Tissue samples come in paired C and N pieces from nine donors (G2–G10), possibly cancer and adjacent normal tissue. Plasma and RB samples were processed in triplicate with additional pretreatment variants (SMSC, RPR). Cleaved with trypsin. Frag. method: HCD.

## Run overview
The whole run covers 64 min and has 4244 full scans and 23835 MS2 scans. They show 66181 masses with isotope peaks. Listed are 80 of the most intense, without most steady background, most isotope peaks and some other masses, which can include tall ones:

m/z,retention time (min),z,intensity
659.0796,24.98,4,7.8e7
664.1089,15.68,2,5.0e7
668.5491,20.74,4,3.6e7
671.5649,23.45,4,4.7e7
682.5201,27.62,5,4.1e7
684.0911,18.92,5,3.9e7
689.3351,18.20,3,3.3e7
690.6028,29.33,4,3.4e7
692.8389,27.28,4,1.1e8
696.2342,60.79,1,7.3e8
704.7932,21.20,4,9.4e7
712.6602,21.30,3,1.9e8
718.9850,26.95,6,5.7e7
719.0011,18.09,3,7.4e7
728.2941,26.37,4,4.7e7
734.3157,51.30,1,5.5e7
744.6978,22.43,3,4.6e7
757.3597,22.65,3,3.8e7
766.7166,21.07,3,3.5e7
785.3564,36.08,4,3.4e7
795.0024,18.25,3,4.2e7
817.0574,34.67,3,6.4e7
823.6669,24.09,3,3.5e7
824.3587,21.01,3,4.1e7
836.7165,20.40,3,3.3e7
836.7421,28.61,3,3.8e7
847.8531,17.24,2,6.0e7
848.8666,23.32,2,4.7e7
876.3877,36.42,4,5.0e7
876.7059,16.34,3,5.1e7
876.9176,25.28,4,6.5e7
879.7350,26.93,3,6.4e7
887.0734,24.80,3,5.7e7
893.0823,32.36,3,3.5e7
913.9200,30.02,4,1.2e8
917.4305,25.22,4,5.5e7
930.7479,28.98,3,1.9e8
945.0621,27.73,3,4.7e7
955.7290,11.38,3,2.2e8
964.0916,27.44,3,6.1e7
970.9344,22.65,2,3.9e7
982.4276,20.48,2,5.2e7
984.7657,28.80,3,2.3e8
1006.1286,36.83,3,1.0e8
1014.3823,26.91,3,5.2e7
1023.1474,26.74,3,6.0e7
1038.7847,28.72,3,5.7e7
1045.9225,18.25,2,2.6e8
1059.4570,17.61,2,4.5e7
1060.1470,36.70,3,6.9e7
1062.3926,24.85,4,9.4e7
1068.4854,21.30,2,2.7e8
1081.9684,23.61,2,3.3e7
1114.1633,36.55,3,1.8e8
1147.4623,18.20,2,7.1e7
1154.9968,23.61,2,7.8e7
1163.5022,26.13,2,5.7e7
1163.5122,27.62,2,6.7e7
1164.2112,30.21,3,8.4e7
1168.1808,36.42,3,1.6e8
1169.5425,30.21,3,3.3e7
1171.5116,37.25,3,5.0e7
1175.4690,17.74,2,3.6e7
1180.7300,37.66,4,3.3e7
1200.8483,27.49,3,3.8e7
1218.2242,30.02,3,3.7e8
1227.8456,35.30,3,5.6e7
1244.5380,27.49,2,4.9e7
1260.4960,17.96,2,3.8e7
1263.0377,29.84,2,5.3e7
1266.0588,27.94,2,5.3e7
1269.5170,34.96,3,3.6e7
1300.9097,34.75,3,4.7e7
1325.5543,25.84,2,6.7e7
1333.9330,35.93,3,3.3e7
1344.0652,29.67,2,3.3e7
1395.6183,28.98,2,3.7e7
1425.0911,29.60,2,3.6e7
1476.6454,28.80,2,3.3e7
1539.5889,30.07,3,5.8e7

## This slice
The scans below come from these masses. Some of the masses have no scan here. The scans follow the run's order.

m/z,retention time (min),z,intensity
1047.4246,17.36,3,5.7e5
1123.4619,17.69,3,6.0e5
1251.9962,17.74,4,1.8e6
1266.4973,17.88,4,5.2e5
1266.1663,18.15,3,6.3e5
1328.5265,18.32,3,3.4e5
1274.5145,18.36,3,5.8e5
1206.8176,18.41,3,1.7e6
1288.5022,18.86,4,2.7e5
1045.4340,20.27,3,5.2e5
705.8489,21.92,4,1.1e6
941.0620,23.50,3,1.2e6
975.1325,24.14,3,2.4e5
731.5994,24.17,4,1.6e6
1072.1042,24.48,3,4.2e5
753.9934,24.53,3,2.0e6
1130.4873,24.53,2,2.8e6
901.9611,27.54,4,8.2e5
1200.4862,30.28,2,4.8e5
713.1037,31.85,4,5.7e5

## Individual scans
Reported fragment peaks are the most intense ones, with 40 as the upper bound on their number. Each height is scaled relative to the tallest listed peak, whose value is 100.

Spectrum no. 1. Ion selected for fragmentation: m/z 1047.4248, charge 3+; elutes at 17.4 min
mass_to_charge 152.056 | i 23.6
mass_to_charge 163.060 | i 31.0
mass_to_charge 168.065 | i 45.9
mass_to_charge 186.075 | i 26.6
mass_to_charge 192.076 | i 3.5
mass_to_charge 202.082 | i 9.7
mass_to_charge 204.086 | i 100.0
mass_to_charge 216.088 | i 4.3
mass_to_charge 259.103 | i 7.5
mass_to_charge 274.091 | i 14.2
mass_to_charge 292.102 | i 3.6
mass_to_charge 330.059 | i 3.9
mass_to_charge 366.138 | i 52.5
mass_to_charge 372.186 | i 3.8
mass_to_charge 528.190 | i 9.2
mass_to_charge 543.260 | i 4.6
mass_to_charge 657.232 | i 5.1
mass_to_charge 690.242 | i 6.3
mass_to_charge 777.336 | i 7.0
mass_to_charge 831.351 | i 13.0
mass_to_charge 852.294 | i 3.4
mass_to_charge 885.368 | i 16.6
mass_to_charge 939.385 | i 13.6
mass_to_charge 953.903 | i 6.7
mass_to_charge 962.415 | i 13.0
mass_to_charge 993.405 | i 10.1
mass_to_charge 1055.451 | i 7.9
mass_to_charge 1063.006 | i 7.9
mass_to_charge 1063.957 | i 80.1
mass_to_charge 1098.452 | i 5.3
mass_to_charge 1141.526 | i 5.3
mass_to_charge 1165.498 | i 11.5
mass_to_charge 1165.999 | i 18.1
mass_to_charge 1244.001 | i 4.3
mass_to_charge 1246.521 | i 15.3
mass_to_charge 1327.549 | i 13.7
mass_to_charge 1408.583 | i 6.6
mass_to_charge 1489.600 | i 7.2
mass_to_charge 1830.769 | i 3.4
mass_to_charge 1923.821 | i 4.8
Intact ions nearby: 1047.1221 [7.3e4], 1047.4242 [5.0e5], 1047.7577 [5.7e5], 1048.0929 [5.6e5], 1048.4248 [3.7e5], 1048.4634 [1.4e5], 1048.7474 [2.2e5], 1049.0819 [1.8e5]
Call: NSGLYTC(cam)QANNSASGHSR, glycosylated (about 1216 Da of glycan, composition uncertain) [fairly confident, 90%]
Fragment assignments: 204.09 oxonium HexNAc, 1063.96 Y1^2, 366.14 oxonium HexHexNAc, 168.07 oxonium HexNAc-2H2O, 186.08 oxonium HexNAc-H2O, 1166.00 Y2^2+i, 885.37 Y4^3, 1246.52 Y3^2, 1327.55 Y4^2, 939.39 Y5^3, 962.42 Y0^2, 831.35 Y3^3, 1165.50 Y2^2, 202.08 b2, 528.19 oxonium Hex2HexNAc, 259.10 b3, 777.34 Y2^3, 1408.58 Y5^2, 1923.82 Y0, 543.26 y5, 372.19 b4

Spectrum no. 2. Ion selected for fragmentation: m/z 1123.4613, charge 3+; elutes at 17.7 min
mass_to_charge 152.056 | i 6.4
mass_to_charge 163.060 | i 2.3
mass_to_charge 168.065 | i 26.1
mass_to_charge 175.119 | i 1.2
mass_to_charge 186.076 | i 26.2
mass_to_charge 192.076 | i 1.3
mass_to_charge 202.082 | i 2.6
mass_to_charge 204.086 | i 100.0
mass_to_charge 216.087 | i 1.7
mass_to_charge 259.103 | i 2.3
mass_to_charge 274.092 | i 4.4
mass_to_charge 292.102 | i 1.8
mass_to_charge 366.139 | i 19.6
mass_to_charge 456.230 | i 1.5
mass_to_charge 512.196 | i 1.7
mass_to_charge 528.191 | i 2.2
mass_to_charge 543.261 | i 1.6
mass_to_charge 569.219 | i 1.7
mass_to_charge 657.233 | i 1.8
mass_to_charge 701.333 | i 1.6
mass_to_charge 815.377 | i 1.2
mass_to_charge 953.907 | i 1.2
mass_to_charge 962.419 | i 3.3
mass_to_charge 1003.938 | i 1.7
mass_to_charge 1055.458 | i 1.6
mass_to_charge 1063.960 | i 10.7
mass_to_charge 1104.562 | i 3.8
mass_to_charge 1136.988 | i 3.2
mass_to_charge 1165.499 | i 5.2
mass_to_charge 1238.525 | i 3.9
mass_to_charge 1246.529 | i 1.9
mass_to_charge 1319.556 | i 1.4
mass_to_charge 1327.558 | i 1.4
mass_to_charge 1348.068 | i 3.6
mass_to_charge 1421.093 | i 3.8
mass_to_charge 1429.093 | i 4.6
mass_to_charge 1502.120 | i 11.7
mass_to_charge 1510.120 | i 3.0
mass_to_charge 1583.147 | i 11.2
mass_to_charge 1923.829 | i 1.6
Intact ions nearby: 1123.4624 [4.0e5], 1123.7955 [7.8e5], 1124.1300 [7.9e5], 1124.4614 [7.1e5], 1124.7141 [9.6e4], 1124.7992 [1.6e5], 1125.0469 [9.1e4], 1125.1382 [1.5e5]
Call: NSGLYTC(cam)QANNSASGHSR carrying about 1445 Da of N-glycan of unsettled composition [fairly confident, 90%]
Fragment assignments: 204.09 oxonium HexNAc, 186.08 oxonium HexNAc-H2O, 168.07 oxonium HexNAc-2H2O, 366.14 oxonium HexHexNAc, 1063.96 Y1^2, 1165.50 Y2^2, 1238.53 Y2+Fuc^2, 962.42 Y0^2, 1136.99 Y1+Fuc^2, 202.08 b2, 259.10 b3, 528.19 oxonium Hex2HexNAc, 1246.53 Y3^2, 512.20 oxonium HexHexNAcFuc, 543.26 y5, 1923.83 Y0, 701.33 y7, 456.23 y4, 1327.56 Y4^2, 175.12 y1, 815.38 y8

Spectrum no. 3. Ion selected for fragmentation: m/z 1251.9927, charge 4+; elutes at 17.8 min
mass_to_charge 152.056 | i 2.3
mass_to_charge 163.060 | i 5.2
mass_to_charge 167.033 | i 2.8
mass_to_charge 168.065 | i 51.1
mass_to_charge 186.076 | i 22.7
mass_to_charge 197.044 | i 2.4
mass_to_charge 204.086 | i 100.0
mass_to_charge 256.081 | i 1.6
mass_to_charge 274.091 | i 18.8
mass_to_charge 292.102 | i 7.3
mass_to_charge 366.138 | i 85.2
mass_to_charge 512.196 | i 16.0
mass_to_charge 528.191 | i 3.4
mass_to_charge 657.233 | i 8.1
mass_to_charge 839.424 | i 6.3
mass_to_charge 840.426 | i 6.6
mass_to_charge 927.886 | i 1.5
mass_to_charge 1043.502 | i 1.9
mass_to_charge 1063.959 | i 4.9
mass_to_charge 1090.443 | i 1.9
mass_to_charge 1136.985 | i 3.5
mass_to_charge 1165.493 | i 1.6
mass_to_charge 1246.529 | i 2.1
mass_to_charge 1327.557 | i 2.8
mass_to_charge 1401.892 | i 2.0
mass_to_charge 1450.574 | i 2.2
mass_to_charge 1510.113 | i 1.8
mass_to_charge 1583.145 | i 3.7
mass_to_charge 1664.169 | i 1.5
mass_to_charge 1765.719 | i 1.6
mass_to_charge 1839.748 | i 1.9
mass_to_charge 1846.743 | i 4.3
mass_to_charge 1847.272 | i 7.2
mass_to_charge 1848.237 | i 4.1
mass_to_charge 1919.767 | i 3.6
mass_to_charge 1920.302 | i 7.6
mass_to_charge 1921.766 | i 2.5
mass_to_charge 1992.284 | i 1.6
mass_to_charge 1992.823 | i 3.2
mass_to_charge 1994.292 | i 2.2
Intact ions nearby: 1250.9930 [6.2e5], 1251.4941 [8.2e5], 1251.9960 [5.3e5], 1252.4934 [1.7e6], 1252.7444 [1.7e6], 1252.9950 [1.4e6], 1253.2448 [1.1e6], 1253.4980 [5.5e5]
Call: unidentified

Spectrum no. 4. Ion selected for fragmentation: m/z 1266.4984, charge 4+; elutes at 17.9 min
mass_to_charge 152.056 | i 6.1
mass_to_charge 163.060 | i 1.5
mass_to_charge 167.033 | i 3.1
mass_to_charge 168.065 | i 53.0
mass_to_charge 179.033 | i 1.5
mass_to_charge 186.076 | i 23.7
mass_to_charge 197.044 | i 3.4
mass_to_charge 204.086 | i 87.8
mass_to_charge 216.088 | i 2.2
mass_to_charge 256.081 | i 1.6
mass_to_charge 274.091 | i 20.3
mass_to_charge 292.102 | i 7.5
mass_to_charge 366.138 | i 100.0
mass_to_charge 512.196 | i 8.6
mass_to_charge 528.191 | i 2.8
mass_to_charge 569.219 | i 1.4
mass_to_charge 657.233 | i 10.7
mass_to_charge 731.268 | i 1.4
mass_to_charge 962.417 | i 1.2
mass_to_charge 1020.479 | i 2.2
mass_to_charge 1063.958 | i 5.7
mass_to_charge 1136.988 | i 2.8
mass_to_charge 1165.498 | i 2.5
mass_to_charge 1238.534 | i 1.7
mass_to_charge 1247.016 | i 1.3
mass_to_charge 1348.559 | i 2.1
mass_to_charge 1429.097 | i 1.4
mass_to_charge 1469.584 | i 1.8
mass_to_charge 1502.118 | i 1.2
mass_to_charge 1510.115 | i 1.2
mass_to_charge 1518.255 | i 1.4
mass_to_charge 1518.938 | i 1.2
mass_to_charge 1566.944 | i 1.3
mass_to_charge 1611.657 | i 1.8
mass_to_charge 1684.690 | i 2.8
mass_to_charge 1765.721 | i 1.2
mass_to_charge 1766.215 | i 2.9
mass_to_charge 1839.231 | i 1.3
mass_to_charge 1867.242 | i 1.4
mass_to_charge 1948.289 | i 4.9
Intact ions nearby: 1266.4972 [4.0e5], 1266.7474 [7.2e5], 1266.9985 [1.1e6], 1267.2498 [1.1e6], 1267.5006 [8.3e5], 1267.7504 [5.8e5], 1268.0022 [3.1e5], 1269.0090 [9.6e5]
Call: unidentified

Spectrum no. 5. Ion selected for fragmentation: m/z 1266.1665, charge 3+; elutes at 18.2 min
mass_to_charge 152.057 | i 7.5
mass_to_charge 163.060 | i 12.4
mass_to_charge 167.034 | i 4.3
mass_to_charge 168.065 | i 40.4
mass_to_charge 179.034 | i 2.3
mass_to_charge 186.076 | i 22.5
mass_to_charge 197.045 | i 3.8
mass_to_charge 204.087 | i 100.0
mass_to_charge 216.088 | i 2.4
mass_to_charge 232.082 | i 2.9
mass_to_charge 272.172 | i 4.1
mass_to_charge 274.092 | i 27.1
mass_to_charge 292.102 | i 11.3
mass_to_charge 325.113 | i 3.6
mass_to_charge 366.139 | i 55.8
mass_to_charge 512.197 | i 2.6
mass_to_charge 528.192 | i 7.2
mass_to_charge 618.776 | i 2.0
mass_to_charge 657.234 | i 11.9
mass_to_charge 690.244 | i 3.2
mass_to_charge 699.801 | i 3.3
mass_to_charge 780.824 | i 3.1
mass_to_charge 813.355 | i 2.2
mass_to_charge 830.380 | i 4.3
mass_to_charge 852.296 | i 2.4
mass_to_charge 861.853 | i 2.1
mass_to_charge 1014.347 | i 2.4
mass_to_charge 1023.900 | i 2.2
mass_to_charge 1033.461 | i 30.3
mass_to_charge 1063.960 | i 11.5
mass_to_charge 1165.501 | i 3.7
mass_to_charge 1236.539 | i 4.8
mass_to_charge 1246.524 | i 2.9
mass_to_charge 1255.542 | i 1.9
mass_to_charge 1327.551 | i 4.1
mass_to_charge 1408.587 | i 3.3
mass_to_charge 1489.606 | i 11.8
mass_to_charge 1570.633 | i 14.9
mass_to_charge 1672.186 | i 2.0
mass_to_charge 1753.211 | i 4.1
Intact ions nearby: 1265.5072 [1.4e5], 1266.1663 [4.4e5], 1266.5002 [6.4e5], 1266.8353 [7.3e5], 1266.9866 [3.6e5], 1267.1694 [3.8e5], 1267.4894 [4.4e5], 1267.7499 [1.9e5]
Call: not identified

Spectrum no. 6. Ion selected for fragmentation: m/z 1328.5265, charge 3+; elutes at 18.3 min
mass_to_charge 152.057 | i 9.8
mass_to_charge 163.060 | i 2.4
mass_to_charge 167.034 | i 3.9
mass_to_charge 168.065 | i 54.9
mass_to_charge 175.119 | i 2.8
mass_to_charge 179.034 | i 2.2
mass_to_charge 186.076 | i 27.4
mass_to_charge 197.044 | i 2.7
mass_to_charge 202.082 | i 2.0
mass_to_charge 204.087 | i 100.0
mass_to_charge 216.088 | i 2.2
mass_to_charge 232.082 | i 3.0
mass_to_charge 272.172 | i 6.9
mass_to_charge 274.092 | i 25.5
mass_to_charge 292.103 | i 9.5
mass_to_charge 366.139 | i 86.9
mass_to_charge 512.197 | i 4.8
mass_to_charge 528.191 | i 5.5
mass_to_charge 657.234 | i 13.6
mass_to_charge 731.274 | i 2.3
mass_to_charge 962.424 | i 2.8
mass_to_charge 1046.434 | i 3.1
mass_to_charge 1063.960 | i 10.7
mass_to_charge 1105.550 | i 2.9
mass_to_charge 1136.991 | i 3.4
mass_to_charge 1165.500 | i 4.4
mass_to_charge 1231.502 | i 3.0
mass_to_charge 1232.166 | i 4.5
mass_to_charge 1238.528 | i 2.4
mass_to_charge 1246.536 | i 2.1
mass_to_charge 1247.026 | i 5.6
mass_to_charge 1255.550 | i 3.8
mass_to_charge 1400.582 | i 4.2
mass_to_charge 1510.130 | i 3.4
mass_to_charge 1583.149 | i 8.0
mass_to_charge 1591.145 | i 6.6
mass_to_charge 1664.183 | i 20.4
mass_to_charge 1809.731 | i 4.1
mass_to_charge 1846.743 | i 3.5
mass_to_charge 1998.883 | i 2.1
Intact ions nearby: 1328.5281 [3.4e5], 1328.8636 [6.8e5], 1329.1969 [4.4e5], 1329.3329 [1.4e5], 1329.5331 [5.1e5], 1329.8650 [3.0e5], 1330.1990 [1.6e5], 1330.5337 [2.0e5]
Call: none found

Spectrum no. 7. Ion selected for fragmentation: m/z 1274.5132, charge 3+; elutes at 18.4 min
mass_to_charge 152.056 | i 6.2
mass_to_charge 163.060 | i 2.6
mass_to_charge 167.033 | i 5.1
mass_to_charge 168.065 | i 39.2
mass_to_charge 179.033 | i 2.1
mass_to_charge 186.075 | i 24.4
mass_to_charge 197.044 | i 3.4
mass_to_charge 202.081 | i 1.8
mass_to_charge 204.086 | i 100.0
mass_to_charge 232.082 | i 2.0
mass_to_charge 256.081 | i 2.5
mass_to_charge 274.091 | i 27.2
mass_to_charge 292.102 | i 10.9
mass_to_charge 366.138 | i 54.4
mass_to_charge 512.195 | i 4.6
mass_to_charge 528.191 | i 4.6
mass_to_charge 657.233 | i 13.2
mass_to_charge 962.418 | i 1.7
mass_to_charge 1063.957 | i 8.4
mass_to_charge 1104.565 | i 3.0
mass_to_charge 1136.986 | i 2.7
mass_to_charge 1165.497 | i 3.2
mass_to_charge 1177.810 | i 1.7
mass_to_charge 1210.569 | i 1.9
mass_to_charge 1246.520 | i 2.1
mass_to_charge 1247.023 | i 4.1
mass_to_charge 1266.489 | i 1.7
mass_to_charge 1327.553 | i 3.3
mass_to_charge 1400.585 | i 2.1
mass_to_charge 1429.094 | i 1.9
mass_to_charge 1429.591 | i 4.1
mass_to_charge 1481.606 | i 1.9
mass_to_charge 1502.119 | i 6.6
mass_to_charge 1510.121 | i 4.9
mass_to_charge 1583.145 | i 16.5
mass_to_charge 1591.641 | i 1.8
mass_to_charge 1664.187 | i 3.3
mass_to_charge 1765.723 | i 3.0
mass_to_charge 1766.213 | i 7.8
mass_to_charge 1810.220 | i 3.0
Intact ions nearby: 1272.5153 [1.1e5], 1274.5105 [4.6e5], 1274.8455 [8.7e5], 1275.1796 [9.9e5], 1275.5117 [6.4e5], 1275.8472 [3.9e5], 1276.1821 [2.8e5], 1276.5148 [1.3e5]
Call: unassigned

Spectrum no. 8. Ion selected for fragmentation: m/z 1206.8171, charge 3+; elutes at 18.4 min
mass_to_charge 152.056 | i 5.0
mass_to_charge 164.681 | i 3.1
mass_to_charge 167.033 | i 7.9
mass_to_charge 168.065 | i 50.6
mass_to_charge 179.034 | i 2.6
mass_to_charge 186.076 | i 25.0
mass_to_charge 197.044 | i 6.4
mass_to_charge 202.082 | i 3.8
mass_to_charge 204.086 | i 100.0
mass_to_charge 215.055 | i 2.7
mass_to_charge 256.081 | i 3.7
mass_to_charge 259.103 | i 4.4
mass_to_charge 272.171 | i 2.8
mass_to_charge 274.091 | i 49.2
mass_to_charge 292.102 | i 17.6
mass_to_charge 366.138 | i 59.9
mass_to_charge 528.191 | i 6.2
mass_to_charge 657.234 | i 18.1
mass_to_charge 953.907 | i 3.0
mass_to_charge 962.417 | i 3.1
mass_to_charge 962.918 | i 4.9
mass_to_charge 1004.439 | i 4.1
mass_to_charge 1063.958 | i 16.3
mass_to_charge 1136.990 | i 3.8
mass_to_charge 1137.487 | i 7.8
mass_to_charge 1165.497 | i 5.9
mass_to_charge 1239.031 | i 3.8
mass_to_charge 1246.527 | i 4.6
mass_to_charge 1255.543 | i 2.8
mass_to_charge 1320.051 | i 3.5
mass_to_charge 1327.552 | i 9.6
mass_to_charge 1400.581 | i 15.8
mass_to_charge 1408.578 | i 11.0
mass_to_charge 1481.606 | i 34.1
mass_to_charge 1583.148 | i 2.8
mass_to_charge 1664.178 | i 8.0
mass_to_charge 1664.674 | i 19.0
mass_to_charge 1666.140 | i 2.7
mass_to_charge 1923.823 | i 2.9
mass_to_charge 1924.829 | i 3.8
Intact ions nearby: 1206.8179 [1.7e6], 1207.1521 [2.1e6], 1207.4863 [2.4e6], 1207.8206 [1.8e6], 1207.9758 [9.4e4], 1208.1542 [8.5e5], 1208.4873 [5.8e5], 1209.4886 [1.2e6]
Call: no reliable match

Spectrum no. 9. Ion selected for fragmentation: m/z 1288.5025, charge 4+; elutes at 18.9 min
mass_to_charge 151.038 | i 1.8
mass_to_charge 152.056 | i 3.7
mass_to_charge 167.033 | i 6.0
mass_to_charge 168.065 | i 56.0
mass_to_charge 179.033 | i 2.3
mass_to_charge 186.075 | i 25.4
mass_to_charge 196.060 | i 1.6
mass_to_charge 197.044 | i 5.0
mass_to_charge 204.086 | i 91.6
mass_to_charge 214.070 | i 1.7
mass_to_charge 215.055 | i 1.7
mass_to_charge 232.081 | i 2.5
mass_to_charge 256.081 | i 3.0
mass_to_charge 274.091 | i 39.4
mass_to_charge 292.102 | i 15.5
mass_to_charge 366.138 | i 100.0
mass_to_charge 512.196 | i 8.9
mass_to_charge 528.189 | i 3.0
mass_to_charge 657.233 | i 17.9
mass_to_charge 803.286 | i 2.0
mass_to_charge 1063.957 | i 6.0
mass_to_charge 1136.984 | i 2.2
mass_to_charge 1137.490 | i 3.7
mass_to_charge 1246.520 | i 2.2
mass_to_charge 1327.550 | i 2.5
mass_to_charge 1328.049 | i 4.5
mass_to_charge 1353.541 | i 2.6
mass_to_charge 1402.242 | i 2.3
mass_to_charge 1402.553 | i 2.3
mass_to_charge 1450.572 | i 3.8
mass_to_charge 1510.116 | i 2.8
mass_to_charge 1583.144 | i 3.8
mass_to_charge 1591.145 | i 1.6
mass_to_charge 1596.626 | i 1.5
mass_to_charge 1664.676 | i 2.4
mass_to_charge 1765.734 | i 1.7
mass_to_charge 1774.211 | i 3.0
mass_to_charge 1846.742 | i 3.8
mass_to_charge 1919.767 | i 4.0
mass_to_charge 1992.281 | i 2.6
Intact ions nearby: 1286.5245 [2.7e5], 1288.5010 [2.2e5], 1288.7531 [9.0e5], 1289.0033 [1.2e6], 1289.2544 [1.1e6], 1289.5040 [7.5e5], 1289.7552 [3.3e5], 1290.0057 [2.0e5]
Call: no peptide assigned

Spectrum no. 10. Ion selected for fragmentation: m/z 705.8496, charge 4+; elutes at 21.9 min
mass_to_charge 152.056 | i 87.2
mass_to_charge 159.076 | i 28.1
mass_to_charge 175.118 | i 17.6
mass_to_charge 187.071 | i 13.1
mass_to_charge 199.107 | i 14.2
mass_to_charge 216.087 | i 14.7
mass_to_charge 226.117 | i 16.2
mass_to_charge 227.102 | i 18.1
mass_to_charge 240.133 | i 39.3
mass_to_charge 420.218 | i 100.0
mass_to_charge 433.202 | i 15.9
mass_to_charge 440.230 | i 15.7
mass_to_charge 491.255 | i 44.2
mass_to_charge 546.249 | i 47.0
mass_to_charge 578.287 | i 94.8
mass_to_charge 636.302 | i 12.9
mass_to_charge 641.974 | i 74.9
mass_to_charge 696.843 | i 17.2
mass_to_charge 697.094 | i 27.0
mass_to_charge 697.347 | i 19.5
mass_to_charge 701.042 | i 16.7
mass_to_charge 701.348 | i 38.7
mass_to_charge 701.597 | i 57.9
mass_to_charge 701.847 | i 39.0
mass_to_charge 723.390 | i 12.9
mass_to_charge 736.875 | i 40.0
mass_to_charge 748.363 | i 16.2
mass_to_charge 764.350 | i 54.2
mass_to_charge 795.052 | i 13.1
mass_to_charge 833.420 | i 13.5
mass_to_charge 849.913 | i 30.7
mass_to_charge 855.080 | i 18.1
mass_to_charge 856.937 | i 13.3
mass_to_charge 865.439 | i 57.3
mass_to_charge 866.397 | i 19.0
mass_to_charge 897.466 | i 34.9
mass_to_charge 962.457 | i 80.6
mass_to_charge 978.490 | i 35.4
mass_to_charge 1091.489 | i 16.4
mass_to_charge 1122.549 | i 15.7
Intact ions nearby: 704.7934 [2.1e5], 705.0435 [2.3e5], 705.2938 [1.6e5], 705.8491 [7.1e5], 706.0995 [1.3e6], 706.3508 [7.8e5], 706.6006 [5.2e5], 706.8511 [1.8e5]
Call: EKPPLSASSPQQRPPEPETGESAGTSR [fairly confident, 90%]
Fragment assignments: 420.22 y4, 578.29 y6, 962.46 y18^2, 641.97 y18^3, 701.60 parent-H2O^4+i, 865.44 b16^2, 764.35 y8, 546.25 y11^2, 491.26 y5, 240.13 b2-H2O, 701.85 parent-H2O^4+2i, 701.35 parent-H2O^4, 978.49 b18^2, 897.47 b9, 159.08 SA internal, 227.10 PE internal, 855.08 y25^3, 175.12 y1, 1091.49 y11, 748.36 b21^3, 226.12 PQ internal, 433.20 y9^2, 440.23 b9-H2O^2, 199.11 PE-CO internal, 856.94 b16-NH3^2, 187.07 GE internal

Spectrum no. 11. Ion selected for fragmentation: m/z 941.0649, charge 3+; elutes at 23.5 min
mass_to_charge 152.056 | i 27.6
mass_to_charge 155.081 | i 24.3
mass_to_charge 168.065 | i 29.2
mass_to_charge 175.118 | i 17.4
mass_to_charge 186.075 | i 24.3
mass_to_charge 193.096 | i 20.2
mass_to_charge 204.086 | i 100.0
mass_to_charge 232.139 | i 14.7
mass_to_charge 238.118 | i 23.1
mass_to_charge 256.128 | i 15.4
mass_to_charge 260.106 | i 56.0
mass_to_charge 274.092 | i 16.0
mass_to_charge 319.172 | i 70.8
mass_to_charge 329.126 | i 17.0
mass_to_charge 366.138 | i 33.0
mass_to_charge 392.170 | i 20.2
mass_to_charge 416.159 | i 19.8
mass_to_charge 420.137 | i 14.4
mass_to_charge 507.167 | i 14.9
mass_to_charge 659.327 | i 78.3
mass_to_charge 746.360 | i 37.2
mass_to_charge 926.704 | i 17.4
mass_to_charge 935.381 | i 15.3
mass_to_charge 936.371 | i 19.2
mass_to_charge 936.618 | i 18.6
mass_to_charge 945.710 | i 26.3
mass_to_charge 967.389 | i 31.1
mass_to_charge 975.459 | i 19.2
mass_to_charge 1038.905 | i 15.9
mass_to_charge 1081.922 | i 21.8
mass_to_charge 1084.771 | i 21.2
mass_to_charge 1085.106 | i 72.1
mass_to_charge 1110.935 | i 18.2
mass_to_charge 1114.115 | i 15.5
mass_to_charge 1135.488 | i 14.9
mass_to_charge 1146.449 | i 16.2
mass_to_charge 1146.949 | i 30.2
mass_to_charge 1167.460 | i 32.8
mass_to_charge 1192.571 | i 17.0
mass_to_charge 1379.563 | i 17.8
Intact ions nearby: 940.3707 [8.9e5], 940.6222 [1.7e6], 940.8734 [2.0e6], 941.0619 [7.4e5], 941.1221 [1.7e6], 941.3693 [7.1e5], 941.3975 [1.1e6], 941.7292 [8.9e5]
Call: GYQAAPHGASC(cam)QDVDEC(cam)TQSPGLC(cam)GR [fairly confident, 90%]
Fragment assignments: 659.33 y6, 746.36 y7, 1081.92 b20^2, 193.10 a2, 392.17 y3, 975.46 y9, 1379.56 y12, 175.12 y1, 935.38 parent-NH3^3, 1135.49 y10, 232.14 y2

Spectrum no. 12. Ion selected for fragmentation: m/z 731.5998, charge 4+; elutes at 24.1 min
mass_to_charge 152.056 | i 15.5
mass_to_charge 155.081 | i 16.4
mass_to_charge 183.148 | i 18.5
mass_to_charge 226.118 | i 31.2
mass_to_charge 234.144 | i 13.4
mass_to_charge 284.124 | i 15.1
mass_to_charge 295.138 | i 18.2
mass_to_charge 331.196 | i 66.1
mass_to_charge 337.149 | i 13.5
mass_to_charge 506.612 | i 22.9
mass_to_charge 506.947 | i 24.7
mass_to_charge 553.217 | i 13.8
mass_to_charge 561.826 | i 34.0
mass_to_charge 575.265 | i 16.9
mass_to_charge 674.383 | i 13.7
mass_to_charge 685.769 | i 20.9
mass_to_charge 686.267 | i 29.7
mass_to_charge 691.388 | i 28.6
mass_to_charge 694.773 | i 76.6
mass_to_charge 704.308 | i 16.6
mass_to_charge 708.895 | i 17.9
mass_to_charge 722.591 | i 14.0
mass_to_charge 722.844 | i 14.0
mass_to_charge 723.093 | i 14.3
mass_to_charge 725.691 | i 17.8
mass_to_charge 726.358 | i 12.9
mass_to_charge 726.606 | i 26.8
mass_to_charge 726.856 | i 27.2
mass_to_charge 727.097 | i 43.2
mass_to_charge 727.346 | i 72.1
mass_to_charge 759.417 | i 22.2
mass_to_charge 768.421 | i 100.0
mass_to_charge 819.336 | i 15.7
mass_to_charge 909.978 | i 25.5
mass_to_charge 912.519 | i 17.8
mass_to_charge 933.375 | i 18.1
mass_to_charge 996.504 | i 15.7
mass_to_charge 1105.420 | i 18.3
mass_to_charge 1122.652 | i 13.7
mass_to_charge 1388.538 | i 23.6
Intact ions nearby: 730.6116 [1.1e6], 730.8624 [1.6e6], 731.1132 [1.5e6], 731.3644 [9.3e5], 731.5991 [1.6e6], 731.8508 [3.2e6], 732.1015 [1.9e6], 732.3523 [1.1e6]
Call: KEQSTKPIPLPQSTPGEGDNDEEDPSK [fairly confident, 90%]
Fragment assignments: 768.42 b14^2, 694.77 y13^2, 727.35 parent-NH3^4, 331.20 y3, 727.10 parent-H2O^4, 561.83 b10^2, 226.12 PQ internal, 686.27 y13-NH3^2, 909.98 b17^2, 1388.54 y13, 759.42 b14-H2O^2, 685.77 y13-H2O^2, 1105.42 y10, 933.38 y8, 708.90 b13-H2O^2, 912.52 b8, 575.27 y5, 704.31 y6, 155.08 PG internal, 819.34 y7, 284.12 PGE internal, 553.22 y10^2, 674.38 b12^2, 1122.65 b10, 234.14 y2

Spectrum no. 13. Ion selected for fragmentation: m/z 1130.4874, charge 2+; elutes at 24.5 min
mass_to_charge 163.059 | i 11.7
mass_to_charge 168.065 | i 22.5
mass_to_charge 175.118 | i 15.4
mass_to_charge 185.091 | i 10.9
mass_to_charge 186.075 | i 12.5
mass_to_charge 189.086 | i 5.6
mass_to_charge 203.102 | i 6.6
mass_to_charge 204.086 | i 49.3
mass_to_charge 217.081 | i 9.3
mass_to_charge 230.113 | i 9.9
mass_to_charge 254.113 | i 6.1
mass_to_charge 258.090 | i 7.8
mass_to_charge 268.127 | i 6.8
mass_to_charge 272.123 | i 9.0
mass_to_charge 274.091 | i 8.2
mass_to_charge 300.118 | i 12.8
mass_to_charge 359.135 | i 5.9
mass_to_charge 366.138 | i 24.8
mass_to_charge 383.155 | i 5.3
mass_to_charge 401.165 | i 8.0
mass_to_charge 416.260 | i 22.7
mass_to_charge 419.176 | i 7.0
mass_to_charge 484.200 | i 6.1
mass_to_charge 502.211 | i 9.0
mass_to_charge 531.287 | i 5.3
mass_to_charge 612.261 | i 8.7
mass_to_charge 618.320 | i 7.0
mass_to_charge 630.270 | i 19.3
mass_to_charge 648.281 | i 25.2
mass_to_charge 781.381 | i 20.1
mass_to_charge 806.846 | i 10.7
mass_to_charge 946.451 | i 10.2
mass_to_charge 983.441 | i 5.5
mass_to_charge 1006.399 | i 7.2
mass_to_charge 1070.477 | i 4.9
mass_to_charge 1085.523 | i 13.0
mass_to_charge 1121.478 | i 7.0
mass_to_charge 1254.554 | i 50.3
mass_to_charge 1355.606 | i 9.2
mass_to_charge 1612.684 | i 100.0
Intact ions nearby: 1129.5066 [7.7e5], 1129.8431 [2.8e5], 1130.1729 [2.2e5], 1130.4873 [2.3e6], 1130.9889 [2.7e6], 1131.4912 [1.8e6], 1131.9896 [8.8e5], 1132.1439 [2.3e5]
Call: TTSETQPC(cam)TPSSSDYSDLQR [confident, 99%]
Fragment assignments: 1612.68 y14, 1254.55 y11, 648.28 b6, 416.26 y3, 781.38 y6, 630.27 b6-H2O, 175.12 y1, 185.09 b2-H2O, 806.85 y14^2, 230.11 TQ internal, 217.08 SE internal, 1355.61 y12, 272.12 b3-H2O, 502.21 b5-H2O, 401.17 b4-H2O, 258.09 PC(cam) internal, 618.32 y5, 1121.48 parent-H2O^2, 419.18 b4, 203.10 b2, 359.14 PC(cam)T internal, 189.09 TS internal, 983.44 y8, 531.29 y4, 1070.48 y9

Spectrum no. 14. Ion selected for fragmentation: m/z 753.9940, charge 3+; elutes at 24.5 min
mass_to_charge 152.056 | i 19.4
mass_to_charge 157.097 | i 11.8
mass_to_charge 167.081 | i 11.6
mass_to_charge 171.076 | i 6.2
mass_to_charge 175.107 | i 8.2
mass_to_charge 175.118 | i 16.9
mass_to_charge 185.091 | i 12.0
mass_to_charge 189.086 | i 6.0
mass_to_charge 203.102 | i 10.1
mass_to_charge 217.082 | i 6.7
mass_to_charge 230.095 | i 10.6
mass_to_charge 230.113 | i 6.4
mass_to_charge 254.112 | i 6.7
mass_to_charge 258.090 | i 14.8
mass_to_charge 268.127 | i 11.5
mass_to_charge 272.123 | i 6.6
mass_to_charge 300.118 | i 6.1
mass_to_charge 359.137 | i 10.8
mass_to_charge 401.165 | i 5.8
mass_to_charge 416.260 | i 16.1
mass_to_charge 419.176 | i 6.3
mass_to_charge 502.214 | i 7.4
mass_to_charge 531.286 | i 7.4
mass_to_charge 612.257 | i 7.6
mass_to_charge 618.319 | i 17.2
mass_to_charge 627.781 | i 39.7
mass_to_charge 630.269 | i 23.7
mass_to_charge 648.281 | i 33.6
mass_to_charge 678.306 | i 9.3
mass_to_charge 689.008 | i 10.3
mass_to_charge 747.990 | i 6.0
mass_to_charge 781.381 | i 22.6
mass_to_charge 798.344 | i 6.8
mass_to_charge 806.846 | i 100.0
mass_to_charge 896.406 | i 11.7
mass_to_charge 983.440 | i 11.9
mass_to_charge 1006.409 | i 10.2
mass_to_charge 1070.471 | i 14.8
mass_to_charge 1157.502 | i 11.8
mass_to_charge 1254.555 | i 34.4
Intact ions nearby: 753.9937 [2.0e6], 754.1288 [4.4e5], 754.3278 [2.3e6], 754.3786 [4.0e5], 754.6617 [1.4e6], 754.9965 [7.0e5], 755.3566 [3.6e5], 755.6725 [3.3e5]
Same neutral mass as scan 13, in a different charge state and at about the same time. Recurring here: scan 13's y3, y4, y5, y6, y8, y9, y11 and y14^2.
Call: TTSETQPC(cam)TPSSSDYSDLQR [confident, 99%]
Fragment assignments: 806.85 y14^2, 627.78 y11^2, 1254.56 y11, 648.28 b6, 630.27 b6-H2O, 781.38 y6, 618.32 y5, 175.12 y1, 416.26 y3, 1070.47 y9, 258.09 PC(cam) internal, 185.09 b2-H2O, 983.44 y8, 1157.50 y10, 896.41 y7, 359.14 PC(cam)T internal, 230.10 PC(cam)-CO internal, 1006.41 b9, 203.10 b2, 678.31 y12^2, 175.11 a2, 502.21 b5-H2O, 531.29 y4, 217.08 SE internal, 272.12 b3-H2O, 230.11 TQ internal, 419.18 b4, 171.08 TS-H2O internal, 189.09 TS internal, 747.99 parent-H2O^3, 401.17 b4-H2O

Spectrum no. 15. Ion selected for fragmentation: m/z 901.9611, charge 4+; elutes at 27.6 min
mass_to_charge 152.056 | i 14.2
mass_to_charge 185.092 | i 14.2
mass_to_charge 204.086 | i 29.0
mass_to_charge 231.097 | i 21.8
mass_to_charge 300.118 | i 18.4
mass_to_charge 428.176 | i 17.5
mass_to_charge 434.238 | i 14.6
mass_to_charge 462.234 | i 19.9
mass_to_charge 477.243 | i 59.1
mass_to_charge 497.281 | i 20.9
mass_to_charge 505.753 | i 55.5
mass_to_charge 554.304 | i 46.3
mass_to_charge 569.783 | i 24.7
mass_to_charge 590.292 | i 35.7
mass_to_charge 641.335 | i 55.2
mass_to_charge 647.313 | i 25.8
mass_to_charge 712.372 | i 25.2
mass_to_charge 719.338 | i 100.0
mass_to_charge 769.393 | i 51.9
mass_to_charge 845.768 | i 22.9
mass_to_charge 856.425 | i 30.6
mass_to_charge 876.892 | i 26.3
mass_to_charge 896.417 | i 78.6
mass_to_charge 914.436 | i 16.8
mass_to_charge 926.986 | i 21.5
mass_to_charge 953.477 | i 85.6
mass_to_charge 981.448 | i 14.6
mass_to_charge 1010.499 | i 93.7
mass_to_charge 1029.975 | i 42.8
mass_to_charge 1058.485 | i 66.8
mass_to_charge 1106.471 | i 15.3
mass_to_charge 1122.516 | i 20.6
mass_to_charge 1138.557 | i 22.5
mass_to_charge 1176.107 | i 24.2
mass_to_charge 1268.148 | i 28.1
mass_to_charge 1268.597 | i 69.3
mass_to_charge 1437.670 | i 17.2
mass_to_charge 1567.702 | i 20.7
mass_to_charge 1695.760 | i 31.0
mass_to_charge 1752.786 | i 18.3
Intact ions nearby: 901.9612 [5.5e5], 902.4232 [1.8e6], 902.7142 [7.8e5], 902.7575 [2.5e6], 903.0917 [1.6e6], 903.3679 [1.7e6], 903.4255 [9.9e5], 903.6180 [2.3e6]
Call: TEVSEPVVTQPSPSVSQPSTSQSEEKAPELPKPK [tentative, 60%]
Fragment assignments: 1268.15 y24^2, 1176.11 y22^2, 845.77 y24^3, 231.10 b2, 926.99 y17^2

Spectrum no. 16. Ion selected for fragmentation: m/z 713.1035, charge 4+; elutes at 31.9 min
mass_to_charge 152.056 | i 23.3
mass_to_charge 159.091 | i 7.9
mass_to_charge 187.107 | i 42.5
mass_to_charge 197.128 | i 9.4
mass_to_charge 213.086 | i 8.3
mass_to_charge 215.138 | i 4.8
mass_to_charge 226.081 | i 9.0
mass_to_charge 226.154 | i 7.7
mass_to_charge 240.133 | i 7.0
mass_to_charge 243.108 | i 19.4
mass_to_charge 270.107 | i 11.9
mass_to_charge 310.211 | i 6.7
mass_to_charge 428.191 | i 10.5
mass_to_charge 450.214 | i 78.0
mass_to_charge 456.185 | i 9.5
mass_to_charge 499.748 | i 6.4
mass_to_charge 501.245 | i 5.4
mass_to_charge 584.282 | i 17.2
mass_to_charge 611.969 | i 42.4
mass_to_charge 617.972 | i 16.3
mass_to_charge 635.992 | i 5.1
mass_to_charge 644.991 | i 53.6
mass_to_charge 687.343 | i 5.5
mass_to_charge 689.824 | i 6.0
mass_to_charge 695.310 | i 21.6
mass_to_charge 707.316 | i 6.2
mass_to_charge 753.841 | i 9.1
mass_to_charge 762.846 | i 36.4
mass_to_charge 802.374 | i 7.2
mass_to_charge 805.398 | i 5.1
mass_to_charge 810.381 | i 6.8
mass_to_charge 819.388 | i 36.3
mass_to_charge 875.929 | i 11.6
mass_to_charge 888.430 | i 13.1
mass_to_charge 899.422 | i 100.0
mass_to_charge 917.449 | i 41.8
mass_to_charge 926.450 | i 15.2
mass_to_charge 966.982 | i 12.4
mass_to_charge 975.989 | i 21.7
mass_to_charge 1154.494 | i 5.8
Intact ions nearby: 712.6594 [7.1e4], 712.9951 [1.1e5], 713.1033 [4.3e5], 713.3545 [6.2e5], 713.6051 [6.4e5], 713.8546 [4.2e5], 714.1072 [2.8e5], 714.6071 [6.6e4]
Call: NQKPKPENQDESELLTVPDGWKEPA [fairly confident, 90%]
Fragment assignments: 899.42 y8, 450.21 y8^2, 187.11 y2, 917.45 b16-H2O^2, 762.85 b13^2, 819.39 b14^2, 975.99 b17^2, 243.11 b2, 584.28 PDGWK internal, 617.97 b16^3, 926.45 b16^2, 888.43 b23^3, 966.98 b17-H2O^2, 270.11 PDG internal, 875.93 b15^2, 456.19 PDGW internal, 197.13 VP internal, 753.84 b13-H2O^2, 226.08 b2-NH3, 213.09 PD internal, 159.09 imm W, 226.15 KP internal, 802.37 y7, 810.38 b14-H2O^2, 499.75 y9^2, 687.34 y6, 501.25 GWKE internal, 215.14 LT internal

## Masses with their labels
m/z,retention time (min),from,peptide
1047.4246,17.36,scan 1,"NSGLYTC(cam)QANNSASGHSR, glycosylated (about 1216 Da of glycan, composition uncertain)"
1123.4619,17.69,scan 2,"NSGLYTC(cam)QANNSASGHSR, glycosylated (about 1445 Da of glycan, composition uncertain)"
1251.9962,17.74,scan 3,unassigned
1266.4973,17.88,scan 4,unassigned
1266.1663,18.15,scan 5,unassigned
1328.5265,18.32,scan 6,unassigned
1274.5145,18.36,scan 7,unassigned
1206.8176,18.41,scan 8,unassigned
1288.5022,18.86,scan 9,unassigned
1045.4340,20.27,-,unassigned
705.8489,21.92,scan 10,EKPPLSASSPQQRPPEPETGESAGTSR
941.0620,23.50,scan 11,GYQAAPHGASC(cam)QDVDEC(cam)TQSPGLC(cam)GR
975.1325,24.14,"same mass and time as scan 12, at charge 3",KEQSTKPIPLPQSTPGEGDNDEEDPSK
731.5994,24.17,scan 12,KEQSTKPIPLPQSTPGEGDNDEEDPSK
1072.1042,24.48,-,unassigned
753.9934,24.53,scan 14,TTSETQPC(cam)TPSSSDYSDLQR
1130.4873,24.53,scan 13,TTSETQPC(cam)TPSSSDYSDLQR
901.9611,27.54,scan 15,TEVSEPVVTQPSPSVSQPSTSQSEEKAPELPKPK (uncertain)
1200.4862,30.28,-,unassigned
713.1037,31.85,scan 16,NQKPKPENQDESELLTVPDGWKEPA